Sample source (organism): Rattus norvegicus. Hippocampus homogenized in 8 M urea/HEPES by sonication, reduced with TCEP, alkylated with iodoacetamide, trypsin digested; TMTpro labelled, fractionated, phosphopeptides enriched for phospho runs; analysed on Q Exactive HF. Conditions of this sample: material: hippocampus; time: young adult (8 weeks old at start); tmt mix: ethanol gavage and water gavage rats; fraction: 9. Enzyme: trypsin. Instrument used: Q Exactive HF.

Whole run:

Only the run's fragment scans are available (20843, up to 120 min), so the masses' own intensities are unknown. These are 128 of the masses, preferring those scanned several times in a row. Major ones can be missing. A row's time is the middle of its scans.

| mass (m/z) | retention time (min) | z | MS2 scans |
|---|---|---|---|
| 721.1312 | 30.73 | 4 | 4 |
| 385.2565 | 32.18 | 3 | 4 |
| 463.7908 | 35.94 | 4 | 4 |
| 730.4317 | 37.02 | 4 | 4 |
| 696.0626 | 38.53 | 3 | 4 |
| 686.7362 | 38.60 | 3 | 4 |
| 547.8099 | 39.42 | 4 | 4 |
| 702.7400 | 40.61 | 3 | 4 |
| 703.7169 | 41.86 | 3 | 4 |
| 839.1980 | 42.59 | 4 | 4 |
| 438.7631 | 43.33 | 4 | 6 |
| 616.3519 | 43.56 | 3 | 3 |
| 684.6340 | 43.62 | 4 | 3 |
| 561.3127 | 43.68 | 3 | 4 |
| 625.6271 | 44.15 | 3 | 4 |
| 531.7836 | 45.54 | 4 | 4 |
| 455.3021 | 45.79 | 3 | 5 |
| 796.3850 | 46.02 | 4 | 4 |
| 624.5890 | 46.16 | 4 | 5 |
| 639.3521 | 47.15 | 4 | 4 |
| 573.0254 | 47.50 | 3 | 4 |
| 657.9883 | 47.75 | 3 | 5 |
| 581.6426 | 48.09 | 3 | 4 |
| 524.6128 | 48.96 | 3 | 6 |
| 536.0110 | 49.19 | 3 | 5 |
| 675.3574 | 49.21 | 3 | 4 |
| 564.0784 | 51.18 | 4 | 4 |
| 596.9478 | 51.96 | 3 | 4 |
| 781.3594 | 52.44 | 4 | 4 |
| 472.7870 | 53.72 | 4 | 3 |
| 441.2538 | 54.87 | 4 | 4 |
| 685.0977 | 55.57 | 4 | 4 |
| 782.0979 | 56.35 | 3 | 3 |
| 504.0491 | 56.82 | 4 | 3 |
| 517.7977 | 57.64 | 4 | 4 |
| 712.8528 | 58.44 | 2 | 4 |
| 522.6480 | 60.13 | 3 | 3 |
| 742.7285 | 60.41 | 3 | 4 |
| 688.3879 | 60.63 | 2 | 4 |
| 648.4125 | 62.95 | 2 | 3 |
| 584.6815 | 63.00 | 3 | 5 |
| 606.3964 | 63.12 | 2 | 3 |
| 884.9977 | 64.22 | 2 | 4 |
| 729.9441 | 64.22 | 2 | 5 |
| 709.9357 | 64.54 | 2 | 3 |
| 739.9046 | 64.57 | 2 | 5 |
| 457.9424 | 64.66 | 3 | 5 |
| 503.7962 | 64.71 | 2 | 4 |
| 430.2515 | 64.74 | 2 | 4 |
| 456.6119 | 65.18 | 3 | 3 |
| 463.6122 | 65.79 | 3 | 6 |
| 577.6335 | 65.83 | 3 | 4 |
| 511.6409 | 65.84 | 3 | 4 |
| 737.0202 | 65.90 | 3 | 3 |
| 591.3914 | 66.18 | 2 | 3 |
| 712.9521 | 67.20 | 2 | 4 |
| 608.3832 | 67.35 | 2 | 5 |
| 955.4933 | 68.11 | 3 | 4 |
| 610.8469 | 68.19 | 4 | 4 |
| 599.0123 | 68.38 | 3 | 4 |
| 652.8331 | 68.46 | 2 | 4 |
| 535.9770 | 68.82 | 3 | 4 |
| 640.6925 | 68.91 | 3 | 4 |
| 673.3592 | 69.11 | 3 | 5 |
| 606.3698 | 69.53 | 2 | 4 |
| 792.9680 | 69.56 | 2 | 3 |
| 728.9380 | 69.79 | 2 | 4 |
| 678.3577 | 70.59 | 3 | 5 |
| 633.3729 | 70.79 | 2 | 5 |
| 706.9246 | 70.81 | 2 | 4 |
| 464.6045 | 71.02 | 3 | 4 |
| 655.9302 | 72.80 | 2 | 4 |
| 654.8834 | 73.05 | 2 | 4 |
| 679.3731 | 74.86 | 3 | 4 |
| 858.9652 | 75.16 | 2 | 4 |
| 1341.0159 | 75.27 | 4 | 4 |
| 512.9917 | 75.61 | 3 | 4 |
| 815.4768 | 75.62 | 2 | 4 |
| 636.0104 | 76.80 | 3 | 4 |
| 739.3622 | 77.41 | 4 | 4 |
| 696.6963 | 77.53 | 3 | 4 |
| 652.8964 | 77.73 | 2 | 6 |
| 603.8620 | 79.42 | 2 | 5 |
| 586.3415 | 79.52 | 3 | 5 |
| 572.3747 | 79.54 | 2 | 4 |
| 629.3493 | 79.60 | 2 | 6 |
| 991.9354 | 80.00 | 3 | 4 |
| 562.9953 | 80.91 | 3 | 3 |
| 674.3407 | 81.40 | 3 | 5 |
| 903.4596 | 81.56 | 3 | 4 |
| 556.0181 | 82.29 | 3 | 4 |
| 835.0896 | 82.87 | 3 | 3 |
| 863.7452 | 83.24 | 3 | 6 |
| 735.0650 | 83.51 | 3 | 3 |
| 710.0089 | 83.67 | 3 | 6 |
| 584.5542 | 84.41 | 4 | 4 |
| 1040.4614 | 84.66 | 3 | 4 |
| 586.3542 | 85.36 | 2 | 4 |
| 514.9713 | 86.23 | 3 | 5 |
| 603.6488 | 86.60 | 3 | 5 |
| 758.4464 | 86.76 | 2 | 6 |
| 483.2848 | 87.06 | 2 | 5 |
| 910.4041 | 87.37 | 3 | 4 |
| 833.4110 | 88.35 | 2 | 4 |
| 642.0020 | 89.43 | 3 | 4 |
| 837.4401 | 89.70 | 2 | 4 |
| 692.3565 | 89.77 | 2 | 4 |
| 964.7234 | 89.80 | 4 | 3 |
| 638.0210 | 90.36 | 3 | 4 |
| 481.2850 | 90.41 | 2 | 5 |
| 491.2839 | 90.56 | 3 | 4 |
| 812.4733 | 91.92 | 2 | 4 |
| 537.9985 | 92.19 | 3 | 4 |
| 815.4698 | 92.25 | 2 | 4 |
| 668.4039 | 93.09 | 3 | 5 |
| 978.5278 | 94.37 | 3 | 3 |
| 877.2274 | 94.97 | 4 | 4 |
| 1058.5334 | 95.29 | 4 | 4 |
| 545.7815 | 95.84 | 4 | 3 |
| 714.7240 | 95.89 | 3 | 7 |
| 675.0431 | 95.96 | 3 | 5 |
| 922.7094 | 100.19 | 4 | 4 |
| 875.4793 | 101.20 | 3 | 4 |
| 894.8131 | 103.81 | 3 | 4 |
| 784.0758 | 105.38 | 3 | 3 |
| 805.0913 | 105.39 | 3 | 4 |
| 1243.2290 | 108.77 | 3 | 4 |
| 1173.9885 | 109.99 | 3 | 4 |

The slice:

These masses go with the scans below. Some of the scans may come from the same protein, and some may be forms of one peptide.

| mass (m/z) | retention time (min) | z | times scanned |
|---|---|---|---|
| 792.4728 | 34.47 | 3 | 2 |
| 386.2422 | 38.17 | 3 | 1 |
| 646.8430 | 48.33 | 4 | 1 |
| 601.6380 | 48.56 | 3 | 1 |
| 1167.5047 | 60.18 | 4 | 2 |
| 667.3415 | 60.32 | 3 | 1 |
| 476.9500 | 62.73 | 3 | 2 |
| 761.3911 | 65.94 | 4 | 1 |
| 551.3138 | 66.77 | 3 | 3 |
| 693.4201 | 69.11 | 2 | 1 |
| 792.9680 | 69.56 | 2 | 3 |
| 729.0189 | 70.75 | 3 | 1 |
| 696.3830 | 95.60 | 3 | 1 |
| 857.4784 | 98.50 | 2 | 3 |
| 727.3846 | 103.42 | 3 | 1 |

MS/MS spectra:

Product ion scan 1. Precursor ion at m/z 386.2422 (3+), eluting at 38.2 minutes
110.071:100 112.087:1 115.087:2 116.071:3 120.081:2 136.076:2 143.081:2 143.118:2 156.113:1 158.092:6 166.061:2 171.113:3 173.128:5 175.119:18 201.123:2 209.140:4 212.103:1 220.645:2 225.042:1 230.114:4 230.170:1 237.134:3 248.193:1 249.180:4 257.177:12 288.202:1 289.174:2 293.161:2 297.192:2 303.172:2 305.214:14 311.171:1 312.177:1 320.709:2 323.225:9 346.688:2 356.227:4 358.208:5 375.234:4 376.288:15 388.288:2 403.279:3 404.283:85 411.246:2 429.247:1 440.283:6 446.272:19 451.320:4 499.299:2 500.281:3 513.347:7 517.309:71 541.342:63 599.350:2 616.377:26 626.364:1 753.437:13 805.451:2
Sequence: (tmtpro)-VHVAASLR, probability 99%
Labelled peaks: 110.071 is immonium H, 112.087 is immonium R-NH3, 115.087 is internal AA-CO, 143.081 is internal AA, 143.118 is internal VA-CO, 158.092 is y1-NH3, 171.113 is internal VA, 173.128 is internal SL-CO, 175.119 is y1, 201.123 is internal SL, 209.140 is internal HV-CO, 212.103 is internal AAS-H2O, 230.114 is internal AAS, 237.134 is internal HV, 288.202 is y2, 305.214 is tag ion, 320.709 is b3 2+, 356.227 is b4 2+, 358.208 is y3-NH3, 375.234 is y3, 376.288 is a1, 404.283 is b1, 429.247 is y4-NH3, 446.272 is y4, 499.299 is y5-H2O, 500.281 is y5-NH3, 513.347 is a2, 517.309 is y5, 541.342 is b2, 599.350 is y6-NH3, 616.377 is y6, 753.437 is y7

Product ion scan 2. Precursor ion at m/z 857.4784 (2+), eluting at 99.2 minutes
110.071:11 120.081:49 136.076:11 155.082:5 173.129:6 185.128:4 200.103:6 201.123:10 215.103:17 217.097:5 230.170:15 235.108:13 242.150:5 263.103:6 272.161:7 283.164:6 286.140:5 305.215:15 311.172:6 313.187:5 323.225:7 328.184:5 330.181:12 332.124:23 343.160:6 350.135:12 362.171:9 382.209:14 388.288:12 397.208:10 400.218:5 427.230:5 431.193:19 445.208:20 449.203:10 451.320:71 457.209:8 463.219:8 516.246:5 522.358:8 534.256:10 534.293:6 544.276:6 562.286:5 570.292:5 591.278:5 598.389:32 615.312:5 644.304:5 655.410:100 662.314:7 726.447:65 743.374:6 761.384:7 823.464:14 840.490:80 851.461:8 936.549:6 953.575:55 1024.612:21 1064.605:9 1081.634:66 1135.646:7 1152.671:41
Sequence: unassigned

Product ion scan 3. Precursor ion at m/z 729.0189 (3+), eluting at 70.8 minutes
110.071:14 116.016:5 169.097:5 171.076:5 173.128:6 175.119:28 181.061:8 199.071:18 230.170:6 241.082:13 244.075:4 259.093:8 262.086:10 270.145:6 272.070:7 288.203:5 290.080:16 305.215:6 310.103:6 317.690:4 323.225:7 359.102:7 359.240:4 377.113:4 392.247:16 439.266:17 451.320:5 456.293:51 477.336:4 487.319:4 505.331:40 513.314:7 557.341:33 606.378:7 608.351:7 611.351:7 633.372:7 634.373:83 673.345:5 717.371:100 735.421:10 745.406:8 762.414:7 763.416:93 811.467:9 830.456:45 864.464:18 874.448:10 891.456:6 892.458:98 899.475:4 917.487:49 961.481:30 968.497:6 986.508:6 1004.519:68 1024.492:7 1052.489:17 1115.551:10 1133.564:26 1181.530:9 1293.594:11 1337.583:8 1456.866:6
Sequence: (tmtpro)-SLEEEC(cam)ESSLC(cam)TPALR, probability 99%
Labelled peaks: 169.097 is internal PA, 175.119 is y1, 241.082 is internal EE-H2O, 244.075 is internal C(cam)T-H2O, 259.093 is internal EE, 262.086 is internal C(cam)T, 270.145 is internal TPA, 272.070 is internal EC(cam)-H2O, 288.203 is y2, 290.080 is internal EC(cam), 305.215 is tag ion, 359.102 is internal C(cam)ES-H2O, 359.240 is y3, 377.113 is internal C(cam)ES, 392.247 is b1, 439.266 is y4-NH3, 456.293 is y4, 477.336 is a2, 487.319 is b2-H2O, 505.331 is b2, 557.341 is y5, 606.378 is a3, 634.373 is b3, 717.371 is y6, 735.421 is a4, 745.406 is b4-H2O, 763.416 is b4, 830.456 is y7, 864.464 is a5, 874.448 is b5-H2O, 892.458 is b5, 899.475 is y8-H2O, 917.487 is y8, 986.508 is y9-H2O, 1004.519 is y9, 1024.492 is a6, 1052.489 is b6, 1115.551 is y10-H2O, 1133.564 is y10, 1181.530 is b7, 1293.594 is y11, 1337.583 is b9-H2O

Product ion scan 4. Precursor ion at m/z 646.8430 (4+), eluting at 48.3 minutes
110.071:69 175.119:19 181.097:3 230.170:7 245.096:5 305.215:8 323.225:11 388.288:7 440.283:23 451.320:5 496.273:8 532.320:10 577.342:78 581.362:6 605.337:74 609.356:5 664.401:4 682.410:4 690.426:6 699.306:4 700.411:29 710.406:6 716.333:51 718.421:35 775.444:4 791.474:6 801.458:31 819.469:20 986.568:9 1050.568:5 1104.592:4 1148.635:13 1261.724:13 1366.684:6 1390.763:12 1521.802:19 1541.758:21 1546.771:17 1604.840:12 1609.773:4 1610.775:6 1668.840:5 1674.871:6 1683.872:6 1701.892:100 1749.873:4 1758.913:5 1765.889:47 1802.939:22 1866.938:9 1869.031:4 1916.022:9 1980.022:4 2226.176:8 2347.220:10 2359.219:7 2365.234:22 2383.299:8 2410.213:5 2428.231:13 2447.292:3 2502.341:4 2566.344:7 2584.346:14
Sequence: (tmtpro)-HYITPM(ox)MELK(tmtpro)PNAGSDR, probability 70% / (tmtpro)-HYITPMM(ox)ELK(tmtpro)PNAGSDR, probability 20% / (tmtpro)-HYITP(ox)MMELK(tmtpro)PNAGSDR, probability 5%
Positional isomers that this scan does not fully resolve.
Labelled peaks (best match): 110.071 is immonium H, 175.119 is y1, 245.096 is internal PM(ox), 305.215 is tag ion, 577.342 is a2, 605.337 is b2, 690.426 is a3, 699.306 is y7-NH3, 700.411 is b3-H2O, 716.333 is y7, 718.421 is b3, 791.474 is a4, 801.458 is b4-H2O, 819.469 is b4, 1050.568 is internal PM(ox)MELK(tmtpro), 1104.592 is b14 2+, 1148.635 is y8, 1261.724 is y9, 1390.763 is y10, 1521.802 is y11, 1604.840 is y12-CH4SO, 1668.840 is y12, 1701.892 is y13-CH4SO, 1765.889 is y13, 1802.939 is y14-CH4SO, 1866.938 is y14, 1869.031 is b10, 1916.022 is y15-CH4SO, 1980.022 is y15, 2584.346 is precursor

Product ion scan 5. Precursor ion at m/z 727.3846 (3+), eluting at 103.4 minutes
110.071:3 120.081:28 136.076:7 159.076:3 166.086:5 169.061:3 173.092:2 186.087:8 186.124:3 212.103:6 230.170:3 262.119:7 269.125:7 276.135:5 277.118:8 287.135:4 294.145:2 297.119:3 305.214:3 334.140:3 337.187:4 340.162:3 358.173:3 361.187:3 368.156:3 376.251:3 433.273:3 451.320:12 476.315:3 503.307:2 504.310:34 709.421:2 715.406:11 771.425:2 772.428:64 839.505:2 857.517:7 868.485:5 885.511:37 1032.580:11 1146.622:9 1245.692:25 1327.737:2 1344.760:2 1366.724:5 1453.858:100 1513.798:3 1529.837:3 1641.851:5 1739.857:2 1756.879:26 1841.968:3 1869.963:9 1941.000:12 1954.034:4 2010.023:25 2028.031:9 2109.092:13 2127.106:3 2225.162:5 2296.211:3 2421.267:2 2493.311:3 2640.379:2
Sequence: (tmtpro)-AGAPNGLFNVVQGGAATGQF, probability 99%
Labelled peaks: 120.081 is immonium F, 159.076 is internal TG, 166.086 is y1, 173.092 is internal AT, 186.087 is internal QG, 212.103 is internal PN, 262.119 is internal FN, 269.125 is internal PNG, 276.135 is y2-H2O, 277.118 is y2-NH3, 287.135 is internal TGQ, 294.145 is y2, 305.214 is tag ion, 334.140 is y3-NH3, 340.162 is internal GAPN, 358.173 is internal ATGQ, 361.187 is internal FNV, 376.251 is b1, 433.273 is b2, 476.315 is a3, 504.310 is b3, 715.406 is b5, 772.428 is b6, 857.517 is a7, 868.485 is b7-NH3, 885.511 is b7, 1032.580 is b8, 1146.622 is b9, 1245.692 is b10, 1327.737 is b11-NH3, 1344.760 is b11, 1529.837 is b13, 1869.963 is b18-NH3

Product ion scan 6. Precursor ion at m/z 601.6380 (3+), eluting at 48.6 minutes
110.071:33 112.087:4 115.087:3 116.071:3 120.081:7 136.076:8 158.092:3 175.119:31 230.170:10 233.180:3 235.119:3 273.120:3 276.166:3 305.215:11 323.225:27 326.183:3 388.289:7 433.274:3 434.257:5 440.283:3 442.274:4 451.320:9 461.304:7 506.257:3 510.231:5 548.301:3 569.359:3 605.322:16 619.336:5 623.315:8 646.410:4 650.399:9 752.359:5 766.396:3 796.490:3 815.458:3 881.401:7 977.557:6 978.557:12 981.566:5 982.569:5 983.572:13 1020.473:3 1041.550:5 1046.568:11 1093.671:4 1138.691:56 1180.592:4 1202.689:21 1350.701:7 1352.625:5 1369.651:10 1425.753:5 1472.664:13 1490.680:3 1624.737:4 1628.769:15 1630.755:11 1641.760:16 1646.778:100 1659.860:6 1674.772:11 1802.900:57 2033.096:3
Sequence: (tmtpro)-EGQFREELGYDR, probability 99%
Labelled peaks: 112.087 is immonium R-NH3, 120.081 is immonium F, 136.076 is immonium Y, 158.092 is y1-NH3, 175.119 is y1, 273.120 is y2-NH3, 305.215 is tag ion, 434.257 is b1, 510.231 is y4, 619.336 is b3, 623.315 is y5, 752.359 is y6, 881.401 is y7, 1020.473 is y8-NH3, 1180.592 is b7, 1350.701 is b9, 1352.625 is y11-NH3, 1369.651 is y11, 1802.900 is precursor

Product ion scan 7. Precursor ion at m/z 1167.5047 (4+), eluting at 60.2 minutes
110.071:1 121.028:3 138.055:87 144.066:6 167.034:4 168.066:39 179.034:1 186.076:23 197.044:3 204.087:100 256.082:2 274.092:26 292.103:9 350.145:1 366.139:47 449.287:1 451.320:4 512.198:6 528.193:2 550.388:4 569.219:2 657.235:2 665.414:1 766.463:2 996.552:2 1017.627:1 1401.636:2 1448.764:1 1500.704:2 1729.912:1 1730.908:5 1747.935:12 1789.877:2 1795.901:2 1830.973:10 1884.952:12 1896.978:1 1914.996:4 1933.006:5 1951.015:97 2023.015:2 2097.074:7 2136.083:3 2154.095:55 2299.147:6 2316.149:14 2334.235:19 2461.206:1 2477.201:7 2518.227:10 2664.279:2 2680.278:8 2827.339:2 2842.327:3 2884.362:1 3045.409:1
Sequence: (tmtpro)-GEN(HexNAc6Hex6Fuc1NeuAc2)FTETDVK(tmtpro), probability 90%
Labelled peaks: 138.055 is ox HexNAc fragment, 144.066 is ox HexNAc fragment, 168.066 is ox HexNAc-2H2O, 186.076 is ox HexNAc-H2O, 204.087 is ox HexNAc, 274.092 is ox NeuAc-H2O, 292.103 is ox NeuAc, 366.139 is ox HexHexNAc, 451.320 is y1, 512.198 is ox HexHexNAcFuc, 528.193 is ox Hex2HexNAc, 550.388 is y2, 657.235 is ox HexHexNAcNeuAc, 665.414 is y3, 766.463 is y4, 996.552 is y6, 1747.935 is Y0, 1951.015 is Y1, 2097.074 is Y1+Fuc, 2154.095 is Y2, 2316.149 is Y3

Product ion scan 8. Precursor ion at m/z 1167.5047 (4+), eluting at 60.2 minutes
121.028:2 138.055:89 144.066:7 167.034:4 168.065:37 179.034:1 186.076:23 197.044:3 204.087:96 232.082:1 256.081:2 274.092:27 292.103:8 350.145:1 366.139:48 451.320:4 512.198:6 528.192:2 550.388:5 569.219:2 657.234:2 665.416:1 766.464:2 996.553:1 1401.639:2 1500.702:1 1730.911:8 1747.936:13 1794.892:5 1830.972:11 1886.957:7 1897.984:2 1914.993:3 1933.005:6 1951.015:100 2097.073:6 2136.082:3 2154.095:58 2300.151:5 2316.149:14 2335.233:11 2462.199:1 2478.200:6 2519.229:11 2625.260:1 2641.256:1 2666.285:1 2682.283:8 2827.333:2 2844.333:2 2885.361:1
Sequence: (tmtpro)-GEN(HexNAc6Hex6Fuc1NeuAc2)FTETDVK(tmtpro), probability 90%
Labelled peaks: 138.055 is ox HexNAc fragment, 144.066 is ox HexNAc fragment, 168.065 is ox HexNAc-2H2O, 186.076 is ox HexNAc-H2O, 204.087 is ox HexNAc, 274.092 is ox NeuAc-H2O, 292.103 is ox NeuAc, 366.139 is ox HexHexNAc, 451.320 is y1, 512.198 is ox HexHexNAcFuc, 528.192 is ox Hex2HexNAc, 550.388 is y2, 657.234 is ox HexHexNAcNeuAc, 665.416 is y3, 766.464 is y4, 996.553 is y6, 1747.936 is Y0, 1951.015 is Y1, 2097.073 is Y1+Fuc, 2154.095 is Y2, 2300.151 is Y2+Fuc, 2316.149 is Y3, 2478.200 is Y4

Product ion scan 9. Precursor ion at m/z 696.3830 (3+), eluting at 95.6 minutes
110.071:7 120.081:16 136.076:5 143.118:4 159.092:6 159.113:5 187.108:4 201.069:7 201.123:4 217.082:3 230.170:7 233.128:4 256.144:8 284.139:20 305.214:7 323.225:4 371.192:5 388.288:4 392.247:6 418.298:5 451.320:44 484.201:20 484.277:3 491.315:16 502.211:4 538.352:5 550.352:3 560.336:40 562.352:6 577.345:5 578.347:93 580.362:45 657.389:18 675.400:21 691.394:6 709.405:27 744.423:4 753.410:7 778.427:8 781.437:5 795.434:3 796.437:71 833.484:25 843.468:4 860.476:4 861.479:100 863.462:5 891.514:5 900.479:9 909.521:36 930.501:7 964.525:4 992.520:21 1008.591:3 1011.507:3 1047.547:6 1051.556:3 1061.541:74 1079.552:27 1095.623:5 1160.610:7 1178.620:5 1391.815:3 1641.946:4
Sequence: (tmtpro)-SVSPWMSVLSEEK(tmtpro), probability 99%
Labelled peaks: 159.092 is immonium W, 159.113 is internal VS-CO, 187.108 is internal VS, 201.123 is internal LS, 217.082 is internal SE, 256.144 is internal PW-CO, 284.139 is internal PW, 305.214 is tag ion, 392.247 is b1, 451.320 is y1, 491.315 is b2, 502.211 is internal SPWM, 550.352 is a3, 560.336 is b3-H2O, 562.352 is y2-H2O, 578.347 is b3, 580.362 is y2, 657.389 is b4-H2O, 675.400 is b4, 691.394 is y3-H2O, 709.405 is y3, 778.427 is y4-H2O, 796.437 is y4, 833.484 is a5, 843.468 is b5-H2O, 861.479 is b5, 891.514 is y5-H2O, 909.521 is y5, 964.525 is a6, 992.520 is b6, 1008.591 is y6, 1051.556 is a7, 1061.541 is b7-H2O, 1079.552 is b7, 1095.623 is y7, 1160.610 is b8-H2O, 1178.620 is b8

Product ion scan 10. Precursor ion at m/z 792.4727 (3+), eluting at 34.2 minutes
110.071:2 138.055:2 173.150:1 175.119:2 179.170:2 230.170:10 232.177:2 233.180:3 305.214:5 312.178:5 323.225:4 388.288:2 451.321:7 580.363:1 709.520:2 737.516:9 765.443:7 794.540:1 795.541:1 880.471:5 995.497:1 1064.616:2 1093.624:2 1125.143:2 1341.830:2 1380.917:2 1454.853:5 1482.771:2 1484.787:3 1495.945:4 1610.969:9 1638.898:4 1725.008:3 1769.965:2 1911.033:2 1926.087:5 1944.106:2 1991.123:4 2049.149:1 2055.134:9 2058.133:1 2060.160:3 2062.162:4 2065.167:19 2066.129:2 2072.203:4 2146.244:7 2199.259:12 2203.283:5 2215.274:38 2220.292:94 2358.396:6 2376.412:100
Sequence: (tmtpro)-K(tmtpro)GPGK(tmtpro)N(deam)DNAEK(tmtpro), probability 90%
Labelled peaks: 305.214 is tag ion, 451.321 is y1, 580.363 is y2, 709.520 is a1, 737.516 is b1, 765.443 is y4, 794.540 is b2, 880.471 is y5, 995.497 is y6, 1380.917 is b5, 1495.945 is b6, 1610.969 is b7, 1638.898 is y10, 1725.008 is b8

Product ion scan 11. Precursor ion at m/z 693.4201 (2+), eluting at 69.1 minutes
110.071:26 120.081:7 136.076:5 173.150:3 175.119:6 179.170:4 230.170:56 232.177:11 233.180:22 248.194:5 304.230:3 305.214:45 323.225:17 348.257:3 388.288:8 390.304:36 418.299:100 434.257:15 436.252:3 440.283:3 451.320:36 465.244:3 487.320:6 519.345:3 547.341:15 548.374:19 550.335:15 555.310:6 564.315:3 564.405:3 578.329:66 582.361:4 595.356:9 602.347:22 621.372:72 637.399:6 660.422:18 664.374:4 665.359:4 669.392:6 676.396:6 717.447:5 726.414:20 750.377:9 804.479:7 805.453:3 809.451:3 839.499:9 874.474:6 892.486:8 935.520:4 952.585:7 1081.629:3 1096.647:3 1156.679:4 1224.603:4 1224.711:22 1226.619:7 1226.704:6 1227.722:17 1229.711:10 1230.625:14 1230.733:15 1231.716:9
Sequence: (tmtpro)-ELIGSMK(tmtpro), probability 99%
Labelled peaks: 305.214 is tag ion, 434.257 is b1, 451.320 is y1, 519.345 is a2, 547.341 is b2, 582.361 is y2, 660.422 is b3, 669.392 is y3, 717.447 is b4, 726.414 is y4, 804.479 is b5, 839.499 is y5, 935.520 is b6, 952.585 is y6

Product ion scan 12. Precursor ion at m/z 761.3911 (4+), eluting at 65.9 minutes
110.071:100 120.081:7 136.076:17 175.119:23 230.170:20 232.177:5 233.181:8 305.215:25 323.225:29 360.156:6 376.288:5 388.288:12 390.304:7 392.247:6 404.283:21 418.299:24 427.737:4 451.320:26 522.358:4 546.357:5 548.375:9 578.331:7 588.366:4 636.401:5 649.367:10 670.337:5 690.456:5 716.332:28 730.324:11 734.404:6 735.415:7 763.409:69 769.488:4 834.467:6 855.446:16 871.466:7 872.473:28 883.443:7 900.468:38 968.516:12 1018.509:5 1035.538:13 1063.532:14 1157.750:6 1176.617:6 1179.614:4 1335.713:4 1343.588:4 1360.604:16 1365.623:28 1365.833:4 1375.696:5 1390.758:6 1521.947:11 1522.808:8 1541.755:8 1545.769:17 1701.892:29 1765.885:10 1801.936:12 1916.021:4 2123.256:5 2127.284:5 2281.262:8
Sequence: (tmtpro)-IC(cam)ANHYITPMM(ox)ELK(tmtpro)PNAGSDR, probability 65% / (tmtpro)-IC(cam)ANHYITPM(ox)MELK(tmtpro)PNAGSDR, probability 30%
Positional isomers that this scan does not fully resolve.
Labelled peaks (best match): 110.071 is immonium H, 136.076 is immonium Y, 175.119 is y1, 305.215 is tag ion, 360.156 is y3-NH3, 390.304 is a1, 418.299 is b1, 578.331 is b2, 649.367 is b3, 716.332 is y7, 735.415 is a4, 763.409 is b4, 872.473 is a5, 883.443 is y13 2+, 900.468 is b5, 1035.538 is a6, 1063.532 is b6, 1176.617 is b7, 1390.758 is y10, 1701.892 is y13-CH4SO, 1765.885 is y13, 1916.021 is y15-CH4SO

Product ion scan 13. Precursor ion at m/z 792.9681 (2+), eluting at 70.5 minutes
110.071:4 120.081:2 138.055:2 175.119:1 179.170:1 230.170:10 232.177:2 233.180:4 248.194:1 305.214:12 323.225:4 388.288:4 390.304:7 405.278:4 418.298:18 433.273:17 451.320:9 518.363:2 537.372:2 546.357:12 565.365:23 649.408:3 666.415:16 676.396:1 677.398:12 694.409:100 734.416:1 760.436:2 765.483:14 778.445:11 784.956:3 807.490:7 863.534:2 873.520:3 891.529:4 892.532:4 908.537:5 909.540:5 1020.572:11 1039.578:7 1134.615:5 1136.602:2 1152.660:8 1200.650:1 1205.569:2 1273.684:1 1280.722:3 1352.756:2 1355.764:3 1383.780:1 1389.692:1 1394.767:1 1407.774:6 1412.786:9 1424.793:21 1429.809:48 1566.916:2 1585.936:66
Sequence: (tmtpro)-QLMTLENK(tmtpro), probability 99%
Labelled peaks: 305.214 is tag ion, 405.278 is a1, 433.273 is b1, 451.320 is y1, 518.363 is a2, 546.357 is b2, 565.365 is y2, 649.408 is a3, 676.396 is y3-H2O, 677.398 is b3, 694.409 is y3, 760.436 is b4-H2O, 778.445 is b4, 807.490 is y4, 863.534 is a5, 873.520 is b5-H2O, 891.529 is b5, 908.537 is y5, 909.540 is y5 isotope, 1020.572 is b6, 1039.578 is y6, 1134.615 is b7, 1152.660 is y7

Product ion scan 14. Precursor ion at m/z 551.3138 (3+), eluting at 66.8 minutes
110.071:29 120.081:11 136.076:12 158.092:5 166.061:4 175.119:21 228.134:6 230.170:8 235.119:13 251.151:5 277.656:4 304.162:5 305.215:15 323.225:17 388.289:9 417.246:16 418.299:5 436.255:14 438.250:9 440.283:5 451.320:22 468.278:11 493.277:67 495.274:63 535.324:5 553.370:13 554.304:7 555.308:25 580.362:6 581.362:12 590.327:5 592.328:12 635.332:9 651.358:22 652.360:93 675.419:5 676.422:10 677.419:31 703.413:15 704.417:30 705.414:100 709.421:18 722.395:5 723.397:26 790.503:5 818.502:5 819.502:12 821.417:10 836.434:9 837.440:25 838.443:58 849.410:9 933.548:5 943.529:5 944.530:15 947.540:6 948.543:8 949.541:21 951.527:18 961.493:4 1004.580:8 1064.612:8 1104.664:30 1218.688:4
Sequence: (tmtpro)-MGPLINAPHLER, probability 99%
Labelled peaks: 110.071 is immonium H, 158.092 is y1-NH3, 175.119 is y1, 277.656 is y4 2+, 304.162 is y2, 305.215 is tag ion, 417.246 is y3, 436.255 is b1, 493.277 is b2, 554.304 is y4, 590.327 is b3, 651.358 is y5, 675.419 is a4, 703.413 is b4, 722.395 is y6, 836.434 is y7

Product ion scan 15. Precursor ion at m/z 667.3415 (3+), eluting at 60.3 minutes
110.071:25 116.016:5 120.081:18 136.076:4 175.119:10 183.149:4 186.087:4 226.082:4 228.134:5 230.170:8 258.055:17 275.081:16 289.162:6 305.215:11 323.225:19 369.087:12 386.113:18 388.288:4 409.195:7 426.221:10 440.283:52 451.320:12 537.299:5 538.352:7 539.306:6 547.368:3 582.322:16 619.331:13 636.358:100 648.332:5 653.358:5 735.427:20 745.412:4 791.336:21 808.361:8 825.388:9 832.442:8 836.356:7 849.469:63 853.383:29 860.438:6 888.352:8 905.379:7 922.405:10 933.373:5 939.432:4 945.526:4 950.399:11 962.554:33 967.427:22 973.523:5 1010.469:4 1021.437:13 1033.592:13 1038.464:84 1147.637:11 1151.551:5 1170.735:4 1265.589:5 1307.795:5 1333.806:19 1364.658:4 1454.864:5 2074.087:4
Sequence: (tmtpro)-C(cam)N(-nh3)QYNALNVPLHNR, probability 50% / (tmtpro)-C(cam)NQ(-nh3)YNALNVPLHNR, probability 25%
Positional isomers that this scan does not fully resolve.
Labelled peaks (best match): 110.071 is immonium H, 136.076 is immonium Y, 175.119 is y1, 186.087 is internal NA, 226.082 is internal N(-nh3)Q, 228.134 is internal LN, 289.162 is y2, 305.215 is tag ion, 409.195 is y3-NH3, 426.221 is y3, 539.306 is y4, 619.331 is y5-NH3, 636.358 is y5, 735.427 is y6, 825.388 is a4, 832.442 is y7-NH3, 836.356 is b4-NH3, 849.469 is y7, 853.383 is b4, 939.432 is a5, 945.526 is y8-NH3, 950.399 is b5-NH3, 962.554 is y8, 967.427 is b5, 1010.469 is a6, 1021.437 is b6-NH3, 1033.592 is y9, 1038.464 is b6, 1147.637 is y10, 1151.551 is b7, 1265.589 is b8, 1364.658 is b9

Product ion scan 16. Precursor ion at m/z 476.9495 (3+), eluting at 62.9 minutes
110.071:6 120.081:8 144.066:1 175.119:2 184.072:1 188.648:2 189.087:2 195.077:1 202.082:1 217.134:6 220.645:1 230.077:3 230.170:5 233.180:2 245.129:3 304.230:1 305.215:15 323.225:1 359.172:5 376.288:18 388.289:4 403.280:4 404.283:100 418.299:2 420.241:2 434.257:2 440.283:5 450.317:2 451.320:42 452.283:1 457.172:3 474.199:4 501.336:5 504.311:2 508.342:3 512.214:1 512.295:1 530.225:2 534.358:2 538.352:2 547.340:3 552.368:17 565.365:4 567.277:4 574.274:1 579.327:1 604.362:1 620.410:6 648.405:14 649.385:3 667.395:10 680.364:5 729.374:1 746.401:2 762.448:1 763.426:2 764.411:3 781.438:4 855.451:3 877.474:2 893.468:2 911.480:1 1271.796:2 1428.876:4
Sequence: (tmtpro)-VPFNDTK(tmtpro), probability 99%
Labelled peaks: 120.081 is immonium F, 202.082 is internal ND-CO, 217.134 is internal PF-CO, 230.077 is internal ND, 245.129 is internal PF, 305.215 is tag ion, 359.172 is internal PFN, 376.288 is a1, 404.283 is b1, 451.320 is y1, 474.199 is internal PFND, 501.336 is b2, 534.358 is y2-H2O, 552.368 is y2, 620.410 is a3, 648.405 is b3, 649.385 is y3-H2O, 667.395 is y3, 762.448 is b4, 763.426 is y4-H2O, 764.411 is y4-NH3, 781.438 is y4, 877.474 is b5, 911.480 is y5-NH3

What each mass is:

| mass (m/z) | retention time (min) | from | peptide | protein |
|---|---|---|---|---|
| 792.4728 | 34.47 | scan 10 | (tmtpro)-K(tmtpro)GPGK(tmtpro)N(deam)DNAEK(tmtpro) | Ranbp1 |
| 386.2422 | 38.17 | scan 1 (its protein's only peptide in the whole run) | (tmtpro)-VHVAASLR | Focad (rests on one peptide) |
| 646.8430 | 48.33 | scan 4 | (tmtpro)-HYITPM(ox)MELK(tmtpro)PNAGSDR (site uncertain) | Ranbp1 |
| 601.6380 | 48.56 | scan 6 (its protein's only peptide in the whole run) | (tmtpro)-EGQFREELGYDR | Mlc1 (rests on one peptide) |
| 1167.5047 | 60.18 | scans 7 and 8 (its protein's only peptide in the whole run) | (tmtpro)-GEN(HexNAc6Hex6Fuc1NeuAc2)FTETDVK(tmtpro) | Prnp (rests on one peptide) |
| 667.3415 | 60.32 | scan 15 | (tmtpro)-C(cam)N(-nh3)QYNALNVPLHNR (only a guess) | Ppp1r21, if the peptide is right |
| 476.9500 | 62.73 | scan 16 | (tmtpro)-VPFNDTK(tmtpro) | Ppp1r21 |
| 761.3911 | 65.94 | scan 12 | (tmtpro)-IC(cam)ANHYITPMM(ox)ELK(tmtpro)PNAGSDR (site uncertain) | Ranbp1 |
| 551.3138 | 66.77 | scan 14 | (tmtpro)-MGPLINAPHLER | Aldh9a1 |
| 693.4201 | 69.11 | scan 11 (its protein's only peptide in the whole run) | (tmtpro)-ELIGSMK(tmtpro) | Utp18 (rests on one peptide) |
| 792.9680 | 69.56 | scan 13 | (tmtpro)-QLMTLENK(tmtpro) | Taok1 |
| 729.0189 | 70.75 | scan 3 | (tmtpro)-SLEEEC(cam)ESSLC(cam)TPALR | Ppp1r21 |
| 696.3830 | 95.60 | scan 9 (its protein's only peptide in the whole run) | (tmtpro)-SVSPWMSVLSEEK(tmtpro) | Nsg1 (rests on one peptide) |
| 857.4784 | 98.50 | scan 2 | unlabelled | - |
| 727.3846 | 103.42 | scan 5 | (tmtpro)-AGAPNGLFNVVQGGAATGQF | Aldh9a1 |

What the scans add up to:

- Scans 3 and 16: 2 peptides of Protein phosphatase 1 regulatory subunit 21 (Ppp1r21, F1LYZ8). These scans cover residues 226-232 and 363-378 of its 780 residues. Scan 15 may belong here too.
- Scans 4, 10 and 12: 3 peptides of RAN binding protein 1 (Ranbp1, D4A2G9). These scans cover residues 114-134 and 184-194 of its 219 residues.
- Scans 5 and 14: 2 peptides of 4-trimethylaminobutyraldehyde dehydrogenase (Aldh9a1, Q9JLJ3). These scans cover residues 199-218 and 327-338 of its 494 residues.